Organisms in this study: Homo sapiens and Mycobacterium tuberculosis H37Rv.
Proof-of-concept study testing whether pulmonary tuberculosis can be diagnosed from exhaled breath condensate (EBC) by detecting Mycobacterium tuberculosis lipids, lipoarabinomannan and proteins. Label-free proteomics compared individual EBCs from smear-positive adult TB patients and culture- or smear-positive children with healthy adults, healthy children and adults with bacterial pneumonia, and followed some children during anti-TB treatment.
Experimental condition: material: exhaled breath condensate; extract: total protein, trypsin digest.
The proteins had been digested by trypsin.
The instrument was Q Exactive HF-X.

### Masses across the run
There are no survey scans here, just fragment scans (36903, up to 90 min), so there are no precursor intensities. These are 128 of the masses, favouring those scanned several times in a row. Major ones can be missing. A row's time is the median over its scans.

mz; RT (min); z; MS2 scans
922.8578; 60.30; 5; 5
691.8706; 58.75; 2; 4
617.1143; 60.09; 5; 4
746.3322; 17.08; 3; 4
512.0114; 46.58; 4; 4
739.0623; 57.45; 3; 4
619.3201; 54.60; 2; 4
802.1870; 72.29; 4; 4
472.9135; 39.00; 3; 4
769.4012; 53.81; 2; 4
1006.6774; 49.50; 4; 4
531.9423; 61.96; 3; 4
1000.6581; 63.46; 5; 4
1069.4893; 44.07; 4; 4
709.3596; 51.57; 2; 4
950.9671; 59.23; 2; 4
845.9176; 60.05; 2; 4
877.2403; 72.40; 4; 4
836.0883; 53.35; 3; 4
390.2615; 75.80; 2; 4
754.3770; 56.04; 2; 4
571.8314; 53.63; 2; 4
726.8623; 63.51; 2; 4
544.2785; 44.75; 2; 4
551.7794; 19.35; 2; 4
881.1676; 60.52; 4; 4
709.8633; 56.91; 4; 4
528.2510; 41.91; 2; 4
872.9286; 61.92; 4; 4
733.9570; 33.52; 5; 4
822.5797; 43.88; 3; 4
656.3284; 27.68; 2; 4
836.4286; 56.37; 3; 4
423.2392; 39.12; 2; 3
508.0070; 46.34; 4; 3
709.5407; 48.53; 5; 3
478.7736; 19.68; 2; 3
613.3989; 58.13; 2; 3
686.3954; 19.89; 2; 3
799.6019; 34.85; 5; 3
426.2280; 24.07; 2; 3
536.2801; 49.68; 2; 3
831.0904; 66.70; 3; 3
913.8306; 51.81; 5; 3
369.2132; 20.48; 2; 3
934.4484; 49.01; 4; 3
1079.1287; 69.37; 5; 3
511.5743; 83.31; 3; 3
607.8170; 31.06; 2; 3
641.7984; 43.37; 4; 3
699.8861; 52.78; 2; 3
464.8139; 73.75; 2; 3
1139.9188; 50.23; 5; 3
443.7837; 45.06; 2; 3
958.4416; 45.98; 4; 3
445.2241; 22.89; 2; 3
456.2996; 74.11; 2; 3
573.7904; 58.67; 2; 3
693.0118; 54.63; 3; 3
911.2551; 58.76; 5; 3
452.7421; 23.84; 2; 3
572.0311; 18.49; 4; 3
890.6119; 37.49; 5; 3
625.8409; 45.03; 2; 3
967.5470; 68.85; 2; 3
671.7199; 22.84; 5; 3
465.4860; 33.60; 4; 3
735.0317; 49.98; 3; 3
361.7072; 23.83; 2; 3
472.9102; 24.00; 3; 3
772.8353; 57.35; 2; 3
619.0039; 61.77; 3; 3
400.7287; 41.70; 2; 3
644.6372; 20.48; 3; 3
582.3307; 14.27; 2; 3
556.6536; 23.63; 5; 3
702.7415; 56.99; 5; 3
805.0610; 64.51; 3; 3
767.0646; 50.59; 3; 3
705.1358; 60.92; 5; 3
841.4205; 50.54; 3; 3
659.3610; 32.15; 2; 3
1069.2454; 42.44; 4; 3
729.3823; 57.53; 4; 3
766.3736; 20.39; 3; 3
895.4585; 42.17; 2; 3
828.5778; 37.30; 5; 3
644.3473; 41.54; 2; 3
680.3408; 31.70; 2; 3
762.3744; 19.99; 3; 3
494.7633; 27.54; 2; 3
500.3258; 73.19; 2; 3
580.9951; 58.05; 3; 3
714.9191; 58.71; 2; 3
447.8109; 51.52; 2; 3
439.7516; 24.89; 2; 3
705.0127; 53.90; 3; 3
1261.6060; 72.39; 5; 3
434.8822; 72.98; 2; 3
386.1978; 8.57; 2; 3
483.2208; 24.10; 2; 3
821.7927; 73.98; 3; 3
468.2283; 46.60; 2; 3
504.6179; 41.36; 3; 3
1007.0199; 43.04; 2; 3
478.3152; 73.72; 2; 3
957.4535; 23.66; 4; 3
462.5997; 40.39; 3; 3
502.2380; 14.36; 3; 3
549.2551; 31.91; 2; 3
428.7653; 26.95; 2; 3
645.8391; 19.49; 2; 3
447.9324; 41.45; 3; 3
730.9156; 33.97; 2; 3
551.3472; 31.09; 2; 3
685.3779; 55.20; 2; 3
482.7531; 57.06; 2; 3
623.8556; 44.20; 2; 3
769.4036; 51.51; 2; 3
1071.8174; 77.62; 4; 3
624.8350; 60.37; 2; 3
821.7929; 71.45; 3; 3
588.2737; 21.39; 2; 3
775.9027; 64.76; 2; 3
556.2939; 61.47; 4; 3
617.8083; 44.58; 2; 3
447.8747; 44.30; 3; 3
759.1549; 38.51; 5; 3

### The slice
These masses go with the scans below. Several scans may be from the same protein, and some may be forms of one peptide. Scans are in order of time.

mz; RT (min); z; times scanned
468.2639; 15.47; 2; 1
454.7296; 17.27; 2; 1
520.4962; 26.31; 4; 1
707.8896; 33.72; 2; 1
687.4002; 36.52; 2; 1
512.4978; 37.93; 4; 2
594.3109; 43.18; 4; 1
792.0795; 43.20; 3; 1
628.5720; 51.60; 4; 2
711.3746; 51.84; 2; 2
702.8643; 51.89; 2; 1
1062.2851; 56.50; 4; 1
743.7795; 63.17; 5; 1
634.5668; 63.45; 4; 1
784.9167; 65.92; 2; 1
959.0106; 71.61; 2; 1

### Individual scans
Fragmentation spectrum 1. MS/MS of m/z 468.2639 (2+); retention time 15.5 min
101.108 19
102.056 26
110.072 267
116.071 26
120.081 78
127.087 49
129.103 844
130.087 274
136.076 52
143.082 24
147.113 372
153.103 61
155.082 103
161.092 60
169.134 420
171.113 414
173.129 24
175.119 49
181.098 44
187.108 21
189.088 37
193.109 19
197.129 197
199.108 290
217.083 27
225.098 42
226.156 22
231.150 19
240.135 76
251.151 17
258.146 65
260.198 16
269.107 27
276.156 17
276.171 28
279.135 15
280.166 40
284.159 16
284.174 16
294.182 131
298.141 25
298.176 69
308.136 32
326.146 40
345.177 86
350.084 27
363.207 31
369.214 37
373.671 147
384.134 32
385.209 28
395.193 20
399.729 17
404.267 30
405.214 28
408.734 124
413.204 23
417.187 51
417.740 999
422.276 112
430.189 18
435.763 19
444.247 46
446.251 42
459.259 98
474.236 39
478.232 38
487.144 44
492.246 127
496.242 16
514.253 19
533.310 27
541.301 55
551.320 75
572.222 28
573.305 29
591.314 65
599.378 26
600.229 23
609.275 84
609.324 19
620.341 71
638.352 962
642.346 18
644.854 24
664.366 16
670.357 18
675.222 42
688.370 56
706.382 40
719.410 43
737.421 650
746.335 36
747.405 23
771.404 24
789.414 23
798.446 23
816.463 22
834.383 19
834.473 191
Labelled peaks:
- 101.108: imm K
- 102.056: imm E
- 120.081: imm F
- 129.103: y(1)-H2O
- 130.087: y(1)-NH3
- 147.113: y(1)
- 173.129: a(2)
- 276.171: y(2)-H2O
- 280.166: b(3)-H2O
- 294.182: y(2)
- 298.176: b(3)
- 345.177: SEK internal
- 385.209: b(4)
- 404.267: y(3)-H2O
- 405.214: EKF internal
- 422.276: y(3)
- 459.259: parent-H2O^2
- 492.246: SEKF internal
- 496.242: b(5)-H2O
- 514.253: b(5)
- 533.310: y(4)-H2O
- 551.320: y(4)
- 620.341: y(5)-H2O
- 638.352: y(5)
- 642.346: b(6)
- 771.404: b(7)-H2O
- 789.414: b(7)
Suggested sequence: LSPSEKFK
Est. probability: 98%
Protein: Isoform 3 of Obscurin (OBSCN, Q5VST9-3) (or a close relative)

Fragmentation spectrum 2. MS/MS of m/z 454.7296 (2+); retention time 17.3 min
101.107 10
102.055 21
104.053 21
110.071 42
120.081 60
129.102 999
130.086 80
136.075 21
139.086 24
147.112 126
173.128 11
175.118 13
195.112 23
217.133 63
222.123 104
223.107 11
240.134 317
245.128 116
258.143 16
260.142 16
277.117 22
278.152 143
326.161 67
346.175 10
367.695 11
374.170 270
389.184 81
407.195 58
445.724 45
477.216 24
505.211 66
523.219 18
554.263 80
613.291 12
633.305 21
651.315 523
Labelled peaks:
- 101.107: imm K
- 102.055: a(1)
- 104.053: imm M
- 120.081: imm F
- 129.102: y(1)-H2O
- 130.086: y(1)-NH3
- 147.112: y(1)
- 217.133: PF-CO internal
- 240.134: b(2)-H2O
- 245.128: PF internal
- 258.143: b(2)
- 260.142: y(2)-H2O
- 277.117: FE internal
- 278.152: y(2)
- 326.161: y(5)^2
- 374.170: PFE internal
- 389.184: y(3)-H2O
- 407.195: y(3)
- 445.724: parent-H2O^2
- 505.211: PFEM internal
- 554.263: y(4)
- 613.291: b(5)-H2O
- 633.305: y(5)-H2O
- 651.315: y(5)
Suggested sequence: EKPFEMK
Est. probability: 99%

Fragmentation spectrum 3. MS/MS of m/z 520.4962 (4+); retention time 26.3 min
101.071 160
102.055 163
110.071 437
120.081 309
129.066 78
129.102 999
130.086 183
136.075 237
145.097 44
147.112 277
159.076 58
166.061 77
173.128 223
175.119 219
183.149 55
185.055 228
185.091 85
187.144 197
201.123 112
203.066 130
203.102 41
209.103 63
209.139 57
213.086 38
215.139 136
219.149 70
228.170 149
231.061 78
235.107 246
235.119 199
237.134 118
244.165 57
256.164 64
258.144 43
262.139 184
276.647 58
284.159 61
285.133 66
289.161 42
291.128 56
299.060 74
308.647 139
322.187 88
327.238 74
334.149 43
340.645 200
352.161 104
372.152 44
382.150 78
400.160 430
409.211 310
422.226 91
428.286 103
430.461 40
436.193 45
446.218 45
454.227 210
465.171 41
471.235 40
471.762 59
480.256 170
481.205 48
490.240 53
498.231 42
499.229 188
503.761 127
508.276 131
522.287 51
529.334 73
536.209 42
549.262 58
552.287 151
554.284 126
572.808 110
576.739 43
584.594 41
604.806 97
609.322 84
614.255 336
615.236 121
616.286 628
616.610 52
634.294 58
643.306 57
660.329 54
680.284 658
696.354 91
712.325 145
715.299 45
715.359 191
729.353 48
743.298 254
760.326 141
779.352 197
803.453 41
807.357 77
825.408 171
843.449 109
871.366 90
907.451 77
Labelled peaks:
- 101.071: imm Q
- 102.055: imm E
- 110.071: imm H
- 120.081: imm F
- 175.119: y(1)
- 235.107: a(2)
- 289.161: y(2)
- 308.647: y(5)-CH4SO^2
- 327.238: VKV internal
- 340.645: y(5)^2
- 352.161: HVD internal
- 372.152: b(6)^2
- 382.150: b(3)-H2O
- 400.160: b(3)
- 422.226: y(7)-CH4SO^2
- 428.286: TVKV internal
- 436.193: y(3)
- 454.227: y(7)^2
- 471.235: a(4)
- 471.762: y(8)-CH4SO^2
- 481.205: HVDE internal
- 499.229: b(4)
- 503.761: y(8)^2
- 522.287: y(9)-CH4SO^2
- 554.284: y(9)^2
- 572.808: y(10)-CH4SO^2
- 604.806: y(10)^2
- 614.255: b(5)
- 616.286: y(5)-CH4SO
- 660.329: y(11)-NH3^2
- 680.284: y(5)
- 715.299: a(6)
- 715.359: y(6)-CH4SO
- 743.298: b(6)
- 779.352: y(6)
- 843.449: y(7)-CH4SO
- 907.451: y(7)
Suggested sequence: DFHVDEQTTVKVPM(ox)M(ox)NR
Est. probability: 99%

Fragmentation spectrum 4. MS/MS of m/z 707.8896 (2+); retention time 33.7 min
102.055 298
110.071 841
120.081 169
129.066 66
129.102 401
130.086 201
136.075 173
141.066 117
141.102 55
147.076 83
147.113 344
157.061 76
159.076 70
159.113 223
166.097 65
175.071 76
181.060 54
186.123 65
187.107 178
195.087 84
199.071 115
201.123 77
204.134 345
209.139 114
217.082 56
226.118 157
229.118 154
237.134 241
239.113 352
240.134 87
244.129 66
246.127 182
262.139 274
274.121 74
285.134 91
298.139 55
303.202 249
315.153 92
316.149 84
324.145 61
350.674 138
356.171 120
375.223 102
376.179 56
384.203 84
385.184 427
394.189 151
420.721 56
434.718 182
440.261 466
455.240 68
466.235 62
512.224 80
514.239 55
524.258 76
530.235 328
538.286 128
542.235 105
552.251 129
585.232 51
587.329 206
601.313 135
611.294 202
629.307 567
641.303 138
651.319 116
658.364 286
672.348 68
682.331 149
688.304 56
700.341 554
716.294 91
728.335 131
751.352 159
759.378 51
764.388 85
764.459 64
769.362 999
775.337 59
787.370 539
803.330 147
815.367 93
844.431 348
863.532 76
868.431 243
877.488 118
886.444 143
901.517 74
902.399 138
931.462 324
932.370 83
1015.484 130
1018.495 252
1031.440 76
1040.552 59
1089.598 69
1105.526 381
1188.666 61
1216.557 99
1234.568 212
Labelled peaks:
- 110.071: imm H
- 129.102: y(1)-H2O
- 130.086: y(1)-NH3
- 136.075: imm Y
- 147.113: y(1)
- 159.113: a(2)
- 187.107: b(2)
- 244.129: y(2)-H2O
- 262.139: y(2)
- 375.223: y(3)
- 524.258: a(5)
- 538.286: y(4)
- 552.251: b(5)
- 651.319: b(6)
- 764.459: y(6)
- 877.488: b(8)
- 1040.552: b(9)
Suggested sequence: VSNNHVLIYLDK
Est. probability: 95%

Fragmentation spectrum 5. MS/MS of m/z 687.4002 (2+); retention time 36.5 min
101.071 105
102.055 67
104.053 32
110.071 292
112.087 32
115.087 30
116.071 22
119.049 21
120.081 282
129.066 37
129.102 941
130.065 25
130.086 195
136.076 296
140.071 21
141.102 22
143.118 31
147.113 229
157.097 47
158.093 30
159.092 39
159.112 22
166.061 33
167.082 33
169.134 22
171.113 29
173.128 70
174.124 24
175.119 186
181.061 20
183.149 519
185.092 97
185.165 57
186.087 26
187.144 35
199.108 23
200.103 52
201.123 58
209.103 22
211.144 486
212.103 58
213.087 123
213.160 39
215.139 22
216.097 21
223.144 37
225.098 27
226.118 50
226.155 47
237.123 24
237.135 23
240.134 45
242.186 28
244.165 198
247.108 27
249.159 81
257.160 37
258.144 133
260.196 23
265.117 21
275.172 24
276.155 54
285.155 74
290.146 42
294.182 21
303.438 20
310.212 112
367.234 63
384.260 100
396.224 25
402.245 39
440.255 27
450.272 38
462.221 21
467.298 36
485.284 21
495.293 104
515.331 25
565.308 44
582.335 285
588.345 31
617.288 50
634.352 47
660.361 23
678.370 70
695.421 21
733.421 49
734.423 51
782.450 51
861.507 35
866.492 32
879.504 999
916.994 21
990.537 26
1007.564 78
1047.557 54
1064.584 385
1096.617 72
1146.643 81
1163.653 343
Labelled peaks:
- 101.071: imm Q
- 112.087: imm R-NH3
- 129.102: VG-CO internal
- 157.097: VG internal
- 158.093: y(1)-NH3
- 167.082: PS-H2O internal
- 173.128: SI-CO internal
- 175.119: y(1)
- 183.149: a(2)
- 185.092: PS internal
- 185.165: IV-CO internal
- 186.087: GQ internal
- 201.123: SI internal
- 211.144: b(2)
- 212.103: PGG internal
- 213.160: IV internal
- 226.118: QP internal
- 257.160: y(2)-NH3
- 285.155: VGQ internal
- 310.212: b(3)
- 367.234: b(4)
- 440.255: y(9)^2
- 467.298: a(5)
- 485.284: y(5)
- 495.293: b(5)
- 565.308: y(6)-NH3
- 582.335: y(6)
- 695.421: y(7)
- 782.450: y(8)
- 879.504: y(9)
- 990.537: y(10)-NH3
- 1007.564: y(10)
- 1047.557: y(11)-NH3
- 1064.584: y(11)
- 1163.653: y(12)
Suggested sequence: PIVGQPSIPGGPVR
Est. probability: 99%

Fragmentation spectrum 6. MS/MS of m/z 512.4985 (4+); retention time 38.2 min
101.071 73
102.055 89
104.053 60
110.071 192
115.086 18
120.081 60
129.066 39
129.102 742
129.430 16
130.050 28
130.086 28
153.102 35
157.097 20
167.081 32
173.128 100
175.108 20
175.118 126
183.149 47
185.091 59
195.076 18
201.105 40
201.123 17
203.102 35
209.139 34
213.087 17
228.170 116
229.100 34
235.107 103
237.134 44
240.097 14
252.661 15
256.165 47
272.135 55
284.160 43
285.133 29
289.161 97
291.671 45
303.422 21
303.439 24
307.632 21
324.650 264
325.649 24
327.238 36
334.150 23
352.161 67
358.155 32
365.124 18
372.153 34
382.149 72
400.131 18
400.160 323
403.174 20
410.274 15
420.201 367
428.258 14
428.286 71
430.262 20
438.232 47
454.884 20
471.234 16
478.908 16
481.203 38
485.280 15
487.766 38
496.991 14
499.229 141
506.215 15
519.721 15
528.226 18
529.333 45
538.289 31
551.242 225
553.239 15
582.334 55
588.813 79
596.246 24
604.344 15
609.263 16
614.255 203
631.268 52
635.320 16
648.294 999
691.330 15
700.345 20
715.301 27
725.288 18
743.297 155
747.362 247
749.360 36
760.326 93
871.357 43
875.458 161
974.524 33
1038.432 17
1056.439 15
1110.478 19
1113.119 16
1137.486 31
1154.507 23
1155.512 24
Relative to scan 3, the neutral mass is about 31.99 Da lighter. Recurring here: that scan's b(3), b(4), b(5), b(6), b(6)^2, y(1) and y(2). Moved by the same mass, divided by the ion's charge: scan 3's y(5) to 648.294, y(5)^2 to 324.650, y(6) to 747.362, y(7) to 875.458, y(7)^2 to 438.232.
Labelled peaks:
- 101.071: imm Q
- 102.055: imm E
- 104.053: imm M
- 110.071: imm H
- 120.081: imm F
- 173.128: TV-CO internal
- 175.108: TT-CO internal
- 175.118: y(1)
- 185.091: TT-H2O internal
- 201.105: PM-CO internal
- 201.123: TV internal
- 203.102: TT internal
- 209.139: HV-CO internal
- 228.170: VK internal
- 229.100: PM internal
- 235.107: a(2)
- 237.134: HV internal
- 272.135: y(2)-NH3
- 285.133: FH internal
- 289.161: y(2)
- 307.632: b(5)^2
- 324.650: y(5)^2
- 327.238: VKV internal
- 352.161: HVD internal
- 372.153: b(6)^2
- 382.149: b(3)-H2O
- 400.160: b(3)
- 403.174: y(3)-NH3
- 420.201: y(3)
- 428.286: TVKV internal
- 430.262: TTVK internal
- 438.232: y(7)^2
- 471.234: a(4)
- 481.203: HVDE internal
- 487.766: y(8)^2
- 499.229: b(4)
- 528.226: b(9)-H2O^2
- 538.289: y(9)^2
- 551.242: y(4)
- 588.813: y(10)^2
- 596.246: b(5)-H2O
- 614.255: b(5)
- 631.268: y(5)-NH3
- 648.294: y(5)
- 700.345: b(12)^2
- 715.301: a(6)
- 725.288: b(6)-H2O
- 743.297: b(6)
- 747.362: y(6)
- 871.357: b(7)
- 875.458: y(7)
- 974.524: y(8)
- 1154.507: b(10)-H2O
- 1155.512: b(10)-H2O+i
Suggested sequence: DFHVDEQTTVKVPMMNR
Est. probability: 99%

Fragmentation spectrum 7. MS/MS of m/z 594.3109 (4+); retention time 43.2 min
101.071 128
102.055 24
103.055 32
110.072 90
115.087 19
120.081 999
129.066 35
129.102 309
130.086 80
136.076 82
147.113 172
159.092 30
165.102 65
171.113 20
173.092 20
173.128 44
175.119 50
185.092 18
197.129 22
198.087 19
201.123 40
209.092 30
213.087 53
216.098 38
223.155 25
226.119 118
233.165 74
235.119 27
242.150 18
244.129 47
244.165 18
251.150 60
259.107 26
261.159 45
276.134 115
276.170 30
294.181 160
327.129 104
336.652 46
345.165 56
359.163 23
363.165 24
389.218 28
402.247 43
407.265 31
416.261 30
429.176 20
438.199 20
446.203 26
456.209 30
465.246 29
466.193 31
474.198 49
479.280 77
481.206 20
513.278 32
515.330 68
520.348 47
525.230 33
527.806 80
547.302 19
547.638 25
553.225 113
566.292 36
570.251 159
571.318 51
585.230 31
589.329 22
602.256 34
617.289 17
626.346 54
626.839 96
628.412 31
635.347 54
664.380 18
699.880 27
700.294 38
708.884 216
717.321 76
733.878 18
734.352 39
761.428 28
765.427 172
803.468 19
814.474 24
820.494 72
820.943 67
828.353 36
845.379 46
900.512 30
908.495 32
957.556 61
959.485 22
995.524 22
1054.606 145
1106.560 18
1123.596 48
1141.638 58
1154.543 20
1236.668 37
Labelled peaks:
- 101.071: imm Q
- 110.072: imm H
- 120.081: imm F
- 129.102: y(1)-H2O
- 130.086: y(1)-NH3
- 147.113: y(1)
- 185.092: SP internal
- 198.087: QS-H2O internal
- 213.087: PD internal
- 216.098: QS internal
- 226.119: b(2)-H2O
- 233.165: LF-CO internal
- 235.119: PH internal
- 242.150: QL internal
- 244.129: b(2)
- 261.159: LF internal
- 276.134: FQ internal
- 276.170: y(2)-H2O
- 294.181: y(2)
- 327.129: PDN internal
- 359.163: b(6)^2
- 363.165: FQS internal
- 389.218: FQL internal
- 407.265: y(3)
- 438.199: b(4)-H2O
- 456.209: b(4)
- 474.198: PDNF internal
- 479.280: y(8)^2
- 520.348: y(4)
- 527.806: y(9)^2
- 553.225: b(5)-NH3
- 570.251: b(5)
- 571.318: y(10)^2
- 602.256: PDNFQ internal
- 626.346: y(11)-H2O^2
- 626.839: y(11)-NH3^2
- 635.347: y(11)^2
- 699.880: y(12)-H2O^2
- 700.294: b(6)-NH3
- 708.884: y(12)^2
- 717.321: b(6)
- 765.427: y(13)^2
- 803.468: y(7)-NH3
- 820.494: y(7)
- 820.943: y(14)-NH3^2
- 828.353: b(7)-NH3
- 845.379: b(7)
- 957.556: y(8)
- 1054.606: y(9)
- 1141.638: y(10)
Suggested sequence: DKPDNFQLFQSPHGKDLLFK
Est. probability: 99%

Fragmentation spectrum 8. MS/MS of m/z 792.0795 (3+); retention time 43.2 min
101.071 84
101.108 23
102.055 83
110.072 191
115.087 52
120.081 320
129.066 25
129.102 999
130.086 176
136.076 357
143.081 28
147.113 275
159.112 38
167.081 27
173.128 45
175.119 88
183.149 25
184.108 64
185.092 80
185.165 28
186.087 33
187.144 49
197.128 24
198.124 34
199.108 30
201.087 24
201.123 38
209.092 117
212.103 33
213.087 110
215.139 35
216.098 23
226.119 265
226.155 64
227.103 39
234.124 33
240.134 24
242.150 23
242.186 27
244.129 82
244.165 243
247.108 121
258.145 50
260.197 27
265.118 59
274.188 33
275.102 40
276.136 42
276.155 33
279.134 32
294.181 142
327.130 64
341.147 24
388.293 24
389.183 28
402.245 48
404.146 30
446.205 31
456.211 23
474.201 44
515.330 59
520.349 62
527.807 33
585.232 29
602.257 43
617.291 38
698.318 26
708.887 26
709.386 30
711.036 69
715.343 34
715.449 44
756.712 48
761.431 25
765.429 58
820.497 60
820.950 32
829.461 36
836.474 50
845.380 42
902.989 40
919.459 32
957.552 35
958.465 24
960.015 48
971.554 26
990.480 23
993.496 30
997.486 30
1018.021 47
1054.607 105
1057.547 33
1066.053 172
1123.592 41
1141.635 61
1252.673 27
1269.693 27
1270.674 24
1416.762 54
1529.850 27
The same neutral mass as scan 7, at another charge and at about the same time. Recurring here: that scan's y(4), y(7), y(8), y(9), y(9)^2, y(10), y(12)^2 and y(13)^2.
Labelled peaks:
- 101.071: imm Q
- 101.108: imm K
- 110.072: imm H
- 120.081: imm F
- 129.102: y(1)-H2O
- 130.086: y(1)-NH3
- 147.113: y(1)
- 226.119: b(2)-H2O
- 227.103: b(2)-NH3
- 244.129: b(2)
- 294.181: y(2)
- 327.130: PDN internal
- 456.211: b(4)
- 474.201: PDNF internal
- 520.349: y(4)
- 527.807: y(9)^2
- 602.257: PDNFQ internal
- 708.887: y(12)^2
- 709.386: y(12)^2+i
- 711.036: y(18)^3
- 715.343: PDNFQL internal
- 765.429: y(13)^2
- 820.497: y(7)
- 820.950: y(14)-NH3^2
- 829.461: y(14)^2
- 845.380: b(7)
- 902.989: y(15)^2
- 957.552: y(8)
- 958.465: b(8)
- 960.015: y(16)^2
- 1054.607: y(9)
- 1057.547: y(18)-NH3^2
- 1066.053: y(18)^2
- 1141.635: y(10)
- 1252.673: y(11)-NH3
- 1269.693: y(11)
- 1416.762: y(12)
- 1529.850: y(13)
Suggested sequence: DKPDNFQLFQSPHGKDLLFK
Est. probability: 99%

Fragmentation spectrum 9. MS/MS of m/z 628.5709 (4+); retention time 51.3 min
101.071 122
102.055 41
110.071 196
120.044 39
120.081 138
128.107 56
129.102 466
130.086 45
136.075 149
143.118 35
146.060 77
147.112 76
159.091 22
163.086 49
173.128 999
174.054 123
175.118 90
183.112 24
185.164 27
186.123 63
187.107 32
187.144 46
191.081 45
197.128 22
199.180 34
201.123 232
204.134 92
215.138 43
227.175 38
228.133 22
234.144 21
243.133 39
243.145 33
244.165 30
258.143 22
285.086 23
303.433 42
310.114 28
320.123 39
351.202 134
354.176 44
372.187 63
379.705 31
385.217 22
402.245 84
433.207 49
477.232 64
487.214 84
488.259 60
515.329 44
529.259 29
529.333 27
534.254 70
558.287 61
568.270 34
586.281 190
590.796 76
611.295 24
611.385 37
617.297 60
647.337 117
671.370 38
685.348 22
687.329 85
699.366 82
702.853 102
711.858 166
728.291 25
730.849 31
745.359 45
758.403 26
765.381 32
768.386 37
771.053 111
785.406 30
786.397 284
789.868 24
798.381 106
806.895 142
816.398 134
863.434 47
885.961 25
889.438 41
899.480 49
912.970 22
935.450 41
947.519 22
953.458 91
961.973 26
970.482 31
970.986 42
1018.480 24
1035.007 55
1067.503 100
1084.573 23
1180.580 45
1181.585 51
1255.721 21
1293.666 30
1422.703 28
Labelled peaks:
- 101.071: imm Q
- 102.055: imm E
- 110.071: imm H
- 120.081: imm F
- 129.102: y(1)-H2O
- 130.086: y(1)-NH3
- 147.112: y(1)
- 159.091: imm W
- 173.128: a(2)
- 183.112: b(2)-H2O
- 186.123: y(2)-H2O
- 187.107: y(2)-NH3
- 199.180: LL-CO internal
- 201.123: b(2)
- 204.134: y(2)
- 215.138: EL-CO internal
- 227.175: LL internal
- 228.133: LN internal
- 243.133: EL internal
- 243.145: GGK internal
- 258.143: b(3)
- 320.123: W(kyn)E internal
- 351.202: y(3)
- 372.187: GGKE internal
- 433.207: IW(kyn)E internal
- 477.232: y(8)^2
- 488.259: y(4)
- 534.254: y(9)^2
- 590.796: y(10)^2
- 617.297: y(5)
- 647.337: y(11)^2
- 687.329: b(7)
- 702.853: y(12)-H2O^2
- 711.858: y(12)^2
- 745.359: y(6)
- 758.403: a(8)
- 768.386: b(8)-H2O
- 771.053: y(20)^3
- 786.397: b(8)
- 798.381: y(7)-H2O
- 806.895: y(13)^2
- 816.398: y(7)
- 863.434: y(14)^2
- 899.480: b(9)
- 912.970: y(15)^2
- 935.450: y(8)-H2O
- 953.458: y(8)
- 961.973: y(16)-NH3^2
- 970.482: y(16)^2
- 970.986: y(16)^2+i
- 1035.007: y(17)^2
- 1067.503: y(9)
- 1180.580: y(10)
- 1181.585: y(10)+i
- 1293.666: y(11)
- 1422.703: y(12)
Suggested sequence: TVGGKEDVIW(kyn)ELLNHAQEHFGK
Est. probability: 90%

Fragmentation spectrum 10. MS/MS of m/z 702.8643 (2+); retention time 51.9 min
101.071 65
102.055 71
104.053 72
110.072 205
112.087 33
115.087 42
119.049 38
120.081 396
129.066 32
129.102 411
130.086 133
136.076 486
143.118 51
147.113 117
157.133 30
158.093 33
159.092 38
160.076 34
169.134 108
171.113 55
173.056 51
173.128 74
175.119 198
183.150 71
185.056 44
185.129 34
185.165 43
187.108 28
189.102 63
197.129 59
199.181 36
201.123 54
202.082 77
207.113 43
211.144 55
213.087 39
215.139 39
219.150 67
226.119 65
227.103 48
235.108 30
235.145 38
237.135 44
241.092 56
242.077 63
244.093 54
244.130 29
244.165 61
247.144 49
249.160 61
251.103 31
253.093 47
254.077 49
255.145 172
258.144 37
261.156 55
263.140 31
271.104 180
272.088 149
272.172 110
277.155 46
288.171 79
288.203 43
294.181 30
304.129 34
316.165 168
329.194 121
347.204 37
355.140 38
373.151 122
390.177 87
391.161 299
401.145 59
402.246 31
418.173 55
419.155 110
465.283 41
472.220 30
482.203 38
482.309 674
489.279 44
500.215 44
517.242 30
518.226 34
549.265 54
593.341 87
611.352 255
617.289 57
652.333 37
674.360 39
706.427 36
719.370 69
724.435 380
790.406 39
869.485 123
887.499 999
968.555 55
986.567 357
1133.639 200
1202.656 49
Labelled peaks:
- 102.055: imm E
- 112.087: imm R-NH3
- 120.081: imm F
- 136.076: imm Y
- 158.093: y(1)-NH3
- 175.119: y(1)
- 183.150: PL-CO internal
- 185.056: b(2)
- 207.113: SF-CO internal
- 211.144: PL internal
- 219.150: FV-CO internal
- 227.103: EP internal
- 235.108: SF internal
- 235.145: VY-CO internal
- 244.093: a(3)
- 247.144: FV internal
- 249.160: YL-CO internal
- 254.077: b(3)-H2O
- 255.145: y(2)-NH3
- 263.140: VY internal
- 272.088: b(3)
- 272.172: y(2)
- 277.155: YL internal
- 391.161: a(4)
- 401.145: b(4)-H2O
- 419.155: b(4)
- 465.283: y(4)-NH3
- 482.309: y(4)
- 500.215: b(5)-H2O
- 518.226: b(5)
- 593.341: y(5)-H2O
- 611.352: y(5)
- 706.427: y(6)-H2O
- 724.435: y(6)
- 869.485: y(7)-H2O
- 887.499: y(7)
- 968.555: y(8)-H2O
- 986.567: y(8)
- 1133.639: y(9)
- 1202.656: y(10)-H2O
Suggested sequence: SN(-nh3)SFVYLEPLPR
Est. probability: 70%

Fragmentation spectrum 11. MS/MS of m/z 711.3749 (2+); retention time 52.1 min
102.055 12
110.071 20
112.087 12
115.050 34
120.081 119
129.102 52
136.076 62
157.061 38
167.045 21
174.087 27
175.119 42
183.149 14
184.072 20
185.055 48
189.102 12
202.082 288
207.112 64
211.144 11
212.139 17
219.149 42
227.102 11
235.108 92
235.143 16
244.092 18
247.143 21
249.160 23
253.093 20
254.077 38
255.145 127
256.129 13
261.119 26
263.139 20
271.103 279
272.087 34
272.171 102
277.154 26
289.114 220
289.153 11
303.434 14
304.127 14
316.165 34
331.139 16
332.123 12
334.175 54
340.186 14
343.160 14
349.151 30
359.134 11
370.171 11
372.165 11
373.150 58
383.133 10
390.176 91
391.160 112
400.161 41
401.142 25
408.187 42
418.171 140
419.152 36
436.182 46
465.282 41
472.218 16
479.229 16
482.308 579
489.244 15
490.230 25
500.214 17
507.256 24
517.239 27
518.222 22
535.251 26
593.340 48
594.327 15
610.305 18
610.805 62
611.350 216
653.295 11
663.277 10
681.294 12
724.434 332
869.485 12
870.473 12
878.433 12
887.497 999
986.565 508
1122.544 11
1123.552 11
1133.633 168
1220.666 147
Labelled peaks:
- 102.055: imm E
- 112.087: imm R-NH3
- 120.081: imm F
- 136.076: imm Y
- 174.087: a(2)
- 175.119: y(1)
- 183.149: PL-CO internal
- 184.072: b(2)-H2O
- 185.055: b(2)-NH3
- 202.082: b(2)
- 207.112: SF-CO internal
- 211.144: PL internal
- 219.149: FV-CO internal
- 227.102: EP internal
- 235.108: SF internal
- 235.143: VY-CO internal
- 247.143: FV internal
- 249.160: YL-CO internal
- 255.145: y(2)-NH3
- 261.119: a(3)
- 263.139: VY internal
- 271.103: b(3)-H2O
- 272.087: b(3)-NH3
- 272.171: y(2)
- 277.154: YL internal
- 289.114: b(3)
- 316.165: SFV-H2O internal
- 331.139: NSF-H2O internal
- 334.175: SFV internal
- 340.186: LEP internal
- 349.151: NSF internal
- 408.187: a(4)
- 418.171: b(4)-H2O
- 419.152: b(4)-NH3
- 436.182: b(4)
- 465.282: y(4)-NH3
- 482.308: y(4)
- 507.256: a(5)
- 517.239: b(5)-H2O
- 518.222: b(5)-NH3
- 535.251: b(5)
- 593.340: y(5)-H2O
- 594.327: y(5)-NH3
- 611.350: y(5)
- 724.434: y(6)
- 869.485: y(7)-H2O
- 870.473: y(7)-NH3
- 887.497: y(7)
- 986.565: y(8)
- 1133.633: y(9)
- 1220.666: y(10)
Suggested sequence: SNSFVYLEPLPR
Est. probability: 99%

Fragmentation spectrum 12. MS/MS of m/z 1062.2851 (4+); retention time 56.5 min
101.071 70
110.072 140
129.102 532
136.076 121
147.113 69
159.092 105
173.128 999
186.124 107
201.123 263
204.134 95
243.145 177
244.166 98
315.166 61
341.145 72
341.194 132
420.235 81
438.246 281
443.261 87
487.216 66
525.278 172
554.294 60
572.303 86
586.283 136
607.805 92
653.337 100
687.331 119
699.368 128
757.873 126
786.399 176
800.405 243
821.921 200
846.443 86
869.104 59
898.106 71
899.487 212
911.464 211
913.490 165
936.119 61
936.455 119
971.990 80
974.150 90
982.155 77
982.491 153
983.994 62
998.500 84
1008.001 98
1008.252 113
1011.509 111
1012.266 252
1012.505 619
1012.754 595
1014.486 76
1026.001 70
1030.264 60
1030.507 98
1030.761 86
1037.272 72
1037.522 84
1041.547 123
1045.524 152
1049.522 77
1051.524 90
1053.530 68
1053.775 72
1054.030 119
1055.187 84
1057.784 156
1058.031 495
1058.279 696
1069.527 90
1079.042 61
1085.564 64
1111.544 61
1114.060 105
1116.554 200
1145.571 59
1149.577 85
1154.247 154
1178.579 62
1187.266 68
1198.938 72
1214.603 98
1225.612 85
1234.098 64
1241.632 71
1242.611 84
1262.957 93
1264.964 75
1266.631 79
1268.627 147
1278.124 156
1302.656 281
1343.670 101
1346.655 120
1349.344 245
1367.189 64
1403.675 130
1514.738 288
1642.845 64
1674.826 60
Relative to scan 9, the neutral mass is about 1734.86 Da heavier. Shared peaks include scan 9's b(2), b(7), b(8), b(9), y(1) and y(2). Moved by the same mass, divided by the ion's charge: that scan's y(20)^3 to 1349.344 (y(35)^3 here).
Labelled peaks:
- 101.071: imm Q
- 110.072: imm H
- 129.102: y(1)-H2O
- 147.113: y(1)
- 159.092: imm W
- 173.128: a(2)
- 186.124: y(2)-H2O
- 201.123: b(2)
- 204.134: y(2)
- 243.145: GGK internal
- 315.166: b(4)
- 341.194: y(3)
- 420.235: y(4)-H2O
- 438.246: y(4)
- 443.261: b(5)
- 525.278: y(5)
- 554.294: b(6)-H2O
- 572.303: b(6)
- 607.805: b(11)^2
- 653.337: y(6)
- 687.331: b(7)
- 757.873: y(13)^2
- 786.399: b(8)
- 800.405: y(7)
- 821.921: y(14)^2
- 846.443: b(15)^2
- 898.106: y(23)^3
- 899.487: b(9)
- 911.464: b(24)^3
- 913.490: y(8)
- 936.119: y(24)^3
- 936.455: y(24)^3+i
- 971.990: y(17)^2
- 982.155: b(26)^3
- 982.491: b(26)^3+i
- 1011.509: y(26)^3
- 1041.547: y(9)
- 1045.524: y(18)^2
- 1057.784: parent-H2O^4
- 1058.031: parent-NH3^4
- 1058.279: parent-NH3^4+i
- 1079.042: b(19)^2
- 1085.564: b(10)
- 1114.060: y(19)^2
- 1116.554: y(28)^3
- 1149.577: b(30)^3
- 1154.247: y(29)^3
- 1178.579: y(20)^2
- 1187.266: y(30)^3
- 1214.603: b(11)
- 1225.612: y(31)^3
- 1234.098: y(21)-NH3^2
- 1242.611: y(21)^2
- 1268.627: y(32)^3
- 1278.124: y(22)^2
- 1302.656: y(11)
- 1346.655: y(23)^2
- 1349.344: y(35)^3
- 1403.675: y(24)^2
- 1514.738: y(13)
- 1642.845: y(14)
Suggested sequence: TVGGKEDVIWELLNHAQEHFGKDKPDNFQLFQSPHGK
Est. probability: 99%

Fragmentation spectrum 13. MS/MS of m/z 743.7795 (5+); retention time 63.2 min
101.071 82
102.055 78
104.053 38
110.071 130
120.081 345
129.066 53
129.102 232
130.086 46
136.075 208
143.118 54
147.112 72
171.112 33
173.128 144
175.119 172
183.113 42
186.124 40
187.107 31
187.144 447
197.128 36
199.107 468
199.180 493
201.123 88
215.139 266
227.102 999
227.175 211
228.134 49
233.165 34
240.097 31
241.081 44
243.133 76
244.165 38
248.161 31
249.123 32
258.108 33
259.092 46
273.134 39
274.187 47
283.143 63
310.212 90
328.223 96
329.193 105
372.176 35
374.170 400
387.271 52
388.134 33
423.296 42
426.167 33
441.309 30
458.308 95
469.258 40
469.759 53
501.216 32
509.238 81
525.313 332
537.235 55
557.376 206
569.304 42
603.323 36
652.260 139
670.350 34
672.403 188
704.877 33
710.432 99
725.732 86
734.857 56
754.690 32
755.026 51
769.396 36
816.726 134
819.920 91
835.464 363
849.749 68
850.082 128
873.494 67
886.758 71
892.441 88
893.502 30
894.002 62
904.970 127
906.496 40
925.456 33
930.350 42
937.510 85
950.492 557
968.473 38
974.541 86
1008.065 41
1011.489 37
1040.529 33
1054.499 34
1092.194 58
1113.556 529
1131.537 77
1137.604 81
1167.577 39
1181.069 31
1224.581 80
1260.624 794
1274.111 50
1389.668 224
Labelled peaks:
- 101.071: imm Q
- 102.055: imm E
- 104.053: imm M
- 136.075: imm Y
- 175.119: y(1)
- 199.180: a(2)
- 227.175: b(2)
- 310.212: b(3)-H2O
- 328.223: b(3)
- 423.296: b(4)-H2O
- 441.309: b(4)
- 754.690: y(20)^3
- 755.026: y(20)^3+i
- 816.726: y(22)^3
- 849.749: y(23)^3
- 850.082: y(23)^3+i
- 892.441: y(24)^3
- 925.456: y(25)^3
- 968.473: y(26)^3
- 1011.489: y(27)^3
- 1054.499: y(28)^3
- 1092.194: y(29)^3
- 1131.537: y(20)^2
- 1181.069: y(21)^2
- 1224.581: y(22)^2
- 1274.111: y(23)^2
Suggested sequence: IITILEEEVQVSVCGLYTYGKPVPGRVTM(ox)NMCR
Est. probability: 55%
Other possibilities: IITILEEEVQVSVCGLYTYGKPVPGRVTMNM(ox)CR (20%); IITILEEEVQVSVCGLYTYGKPVP(ox)GRVTMNMCR (15%)
Localization is not certain.

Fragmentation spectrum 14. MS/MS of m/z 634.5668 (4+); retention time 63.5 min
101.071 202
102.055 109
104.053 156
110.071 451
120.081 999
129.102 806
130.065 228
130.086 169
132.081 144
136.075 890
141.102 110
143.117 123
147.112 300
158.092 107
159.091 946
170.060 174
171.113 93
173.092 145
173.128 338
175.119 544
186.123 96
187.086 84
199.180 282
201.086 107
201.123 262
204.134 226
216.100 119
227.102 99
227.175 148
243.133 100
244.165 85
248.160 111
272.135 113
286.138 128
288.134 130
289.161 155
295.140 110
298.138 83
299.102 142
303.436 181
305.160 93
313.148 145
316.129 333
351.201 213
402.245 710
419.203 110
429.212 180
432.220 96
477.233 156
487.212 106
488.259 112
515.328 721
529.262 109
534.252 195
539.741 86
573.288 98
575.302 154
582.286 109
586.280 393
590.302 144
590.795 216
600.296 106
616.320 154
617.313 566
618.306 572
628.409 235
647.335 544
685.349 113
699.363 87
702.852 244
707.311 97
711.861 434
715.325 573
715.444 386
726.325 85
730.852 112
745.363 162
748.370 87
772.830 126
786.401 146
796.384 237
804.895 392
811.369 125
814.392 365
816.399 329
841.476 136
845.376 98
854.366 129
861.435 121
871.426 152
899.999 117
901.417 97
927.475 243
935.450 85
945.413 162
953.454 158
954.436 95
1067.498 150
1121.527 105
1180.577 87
Labelled peaks:
- 101.071: imm Q
- 102.055: a(1)
- 110.071: imm H
- 120.081: imm F
- 129.102: y(1)-H2O
- 130.086: y(1)-NH3
- 147.112: y(1)
- 159.091: imm W
- 186.123: y(2)-H2O
- 199.180: LL-CO internal
- 201.123: a(2)
- 204.134: y(2)
- 227.175: LL internal
- 243.133: EL internal
- 286.138: b(3)
- 288.134: WE-CO internal
- 316.129: WE internal
- 351.201: y(3)
- 429.212: IWE internal
- 477.233: y(8)^2
- 488.259: y(4)
- 534.252: y(9)^2
- 582.286: b(6)-H2O
- 590.795: y(10)^2
- 600.296: b(6)
- 647.335: y(11)^2
- 702.852: y(12)-H2O^2
- 711.861: y(12)^2
- 715.325: b(7)
- 745.363: y(6)
- 786.401: a(8)
- 796.384: b(8)-H2O
- 804.895: y(13)^2
- 814.392: b(8)
- 816.399: y(7)
- 861.435: y(14)^2
- 927.475: b(9)
- 935.450: y(8)-H2O
- 953.454: y(8)
- 1067.498: y(9)
- 1180.577: y(10)
Suggested sequence: (fo)-TVGGKEDVIWELLNHAQEHFGK
Est. probability: 40%
Other possibilities: TVGGK(fo)EDVIWELLNHAQEHFGK (20%); T(fo)VGGKEDVIWELLNHAQEHFGK (5%)
Localization is not certain.

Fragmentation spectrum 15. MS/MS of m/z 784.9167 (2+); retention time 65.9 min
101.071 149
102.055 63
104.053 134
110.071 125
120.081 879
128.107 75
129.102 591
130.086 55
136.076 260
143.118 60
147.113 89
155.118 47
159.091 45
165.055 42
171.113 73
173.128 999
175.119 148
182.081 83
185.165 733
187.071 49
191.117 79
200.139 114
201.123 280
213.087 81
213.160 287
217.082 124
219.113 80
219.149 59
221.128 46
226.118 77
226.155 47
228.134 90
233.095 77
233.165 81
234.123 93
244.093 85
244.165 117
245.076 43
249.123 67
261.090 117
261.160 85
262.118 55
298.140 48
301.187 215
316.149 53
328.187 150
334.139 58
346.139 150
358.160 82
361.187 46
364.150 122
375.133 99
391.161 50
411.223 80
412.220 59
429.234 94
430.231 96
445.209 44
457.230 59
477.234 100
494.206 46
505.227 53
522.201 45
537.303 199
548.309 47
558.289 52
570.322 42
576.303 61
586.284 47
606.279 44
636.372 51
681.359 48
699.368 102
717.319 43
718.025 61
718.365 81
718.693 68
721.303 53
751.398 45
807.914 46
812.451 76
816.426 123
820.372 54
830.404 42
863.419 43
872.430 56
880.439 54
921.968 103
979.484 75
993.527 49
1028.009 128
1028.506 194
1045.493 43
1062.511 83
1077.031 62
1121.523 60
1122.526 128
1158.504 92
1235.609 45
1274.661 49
Labelled peaks:
- 102.055: imm E
- 120.081: imm F
- 136.076: imm Y
- 182.081: y(1)
- 185.165: a(2)
- 213.160: b(2)
- 298.140: VDT-H2O internal
- 316.149: VDT internal
- 328.187: b(3)
- 346.139: DTF-H2O internal
- 358.160: LED internal
- 364.150: DTF internal
- 411.223: b(4)-H2O
- 429.234: b(4)
- 457.230: LEDV internal
- 477.234: DTFL internal
- 505.227: FLED internal
- 537.303: y(4)
- 548.309: a(5)
- 558.289: b(5)-H2O
- 576.303: b(5)
- 636.372: y(5)
- 751.398: y(6)
- 863.419: y(7)-NH3
- 880.439: y(7)
- 993.527: y(8)
- 1274.661: b(11)
Suggested sequence: LVDTFLEDVKNLY
Est. probability: 99%

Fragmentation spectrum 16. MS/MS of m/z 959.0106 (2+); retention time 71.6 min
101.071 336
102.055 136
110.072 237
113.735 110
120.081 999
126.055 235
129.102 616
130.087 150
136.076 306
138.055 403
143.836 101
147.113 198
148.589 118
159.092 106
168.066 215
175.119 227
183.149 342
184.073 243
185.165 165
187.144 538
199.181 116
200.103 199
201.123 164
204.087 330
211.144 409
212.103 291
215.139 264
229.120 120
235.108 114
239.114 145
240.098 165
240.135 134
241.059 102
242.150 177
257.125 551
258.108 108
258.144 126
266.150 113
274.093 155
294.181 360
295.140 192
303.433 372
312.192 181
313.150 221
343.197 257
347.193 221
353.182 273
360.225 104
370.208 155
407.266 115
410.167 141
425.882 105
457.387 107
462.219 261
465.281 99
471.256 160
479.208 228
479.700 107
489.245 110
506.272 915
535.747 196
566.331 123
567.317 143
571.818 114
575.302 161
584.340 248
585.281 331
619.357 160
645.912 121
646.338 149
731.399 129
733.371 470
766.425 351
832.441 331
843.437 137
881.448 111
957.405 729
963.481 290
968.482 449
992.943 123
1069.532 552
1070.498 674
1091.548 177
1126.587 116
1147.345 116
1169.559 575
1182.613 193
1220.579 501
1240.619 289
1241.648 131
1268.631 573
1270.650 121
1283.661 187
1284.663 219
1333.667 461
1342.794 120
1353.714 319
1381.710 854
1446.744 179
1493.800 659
Labelled peaks:
- 101.071: imm Q
- 102.055: imm E
- 129.102: y(1)-H2O
- 130.087: y(1)-NH3
- 147.113: y(1)
- 187.144: a(2)
- 215.139: b(2)
- 258.144: y(2)-H2O
- 343.197: b(3)
- 347.193: y(3)
- 370.208: IQQ internal
- 462.219: y(4)
- 471.256: b(4)
- 566.331: b(5)-H2O
- 567.317: b(5)-NH3
- 575.302: y(5)
- 584.340: b(5)
- 646.338: y(6)
- 733.371: y(7)
- 832.441: y(8)
- 963.481: y(9)
- 1091.548: y(10)
- 1220.579: y(11)
- 1333.667: y(12)
- 1446.744: y(13)
Suggested sequence: TIQQLLEQMVSALDAEK
Est. probability: 90%

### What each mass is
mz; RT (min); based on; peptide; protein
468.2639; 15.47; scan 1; LSPSEKFK; OBSCN (or a close relative)
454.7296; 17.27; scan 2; EKPFEMK; -
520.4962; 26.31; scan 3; DFHVDEQTTVKVPM(ox)M(ox)NR; -
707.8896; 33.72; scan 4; VSNNHVLIYLDK; -
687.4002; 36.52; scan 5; PIVGQPSIPGGPVR; -
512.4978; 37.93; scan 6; DFHVDEQTTVKVPMMNR; -
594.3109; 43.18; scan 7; DKPDNFQLFQSPHGKDLLFK; -
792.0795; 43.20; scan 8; DKPDNFQLFQSPHGKDLLFK; -
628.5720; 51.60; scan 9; TVGGKEDVIW(kyn)ELLNHAQEHFGK; -
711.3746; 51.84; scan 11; SNSFVYLEPLPR; -
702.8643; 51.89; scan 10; SN(-nh3)SFVYLEPLPR (uncertain); -
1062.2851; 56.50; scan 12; TVGGKEDVIWELLNHAQEHFGKDKPDNFQLFQSPHGK; -
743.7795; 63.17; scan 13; IITILEEEVQVSVCGLYTYGKPVPGRVTM(ox)NMCR (site uncertain); -
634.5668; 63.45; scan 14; (fo)-TVGGKEDVIWELLNHAQEHFGK (only a guess); -
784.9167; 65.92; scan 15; LVDTFLEDVKNLY; -
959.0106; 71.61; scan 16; TIQQLLEQMVSALDAEK; -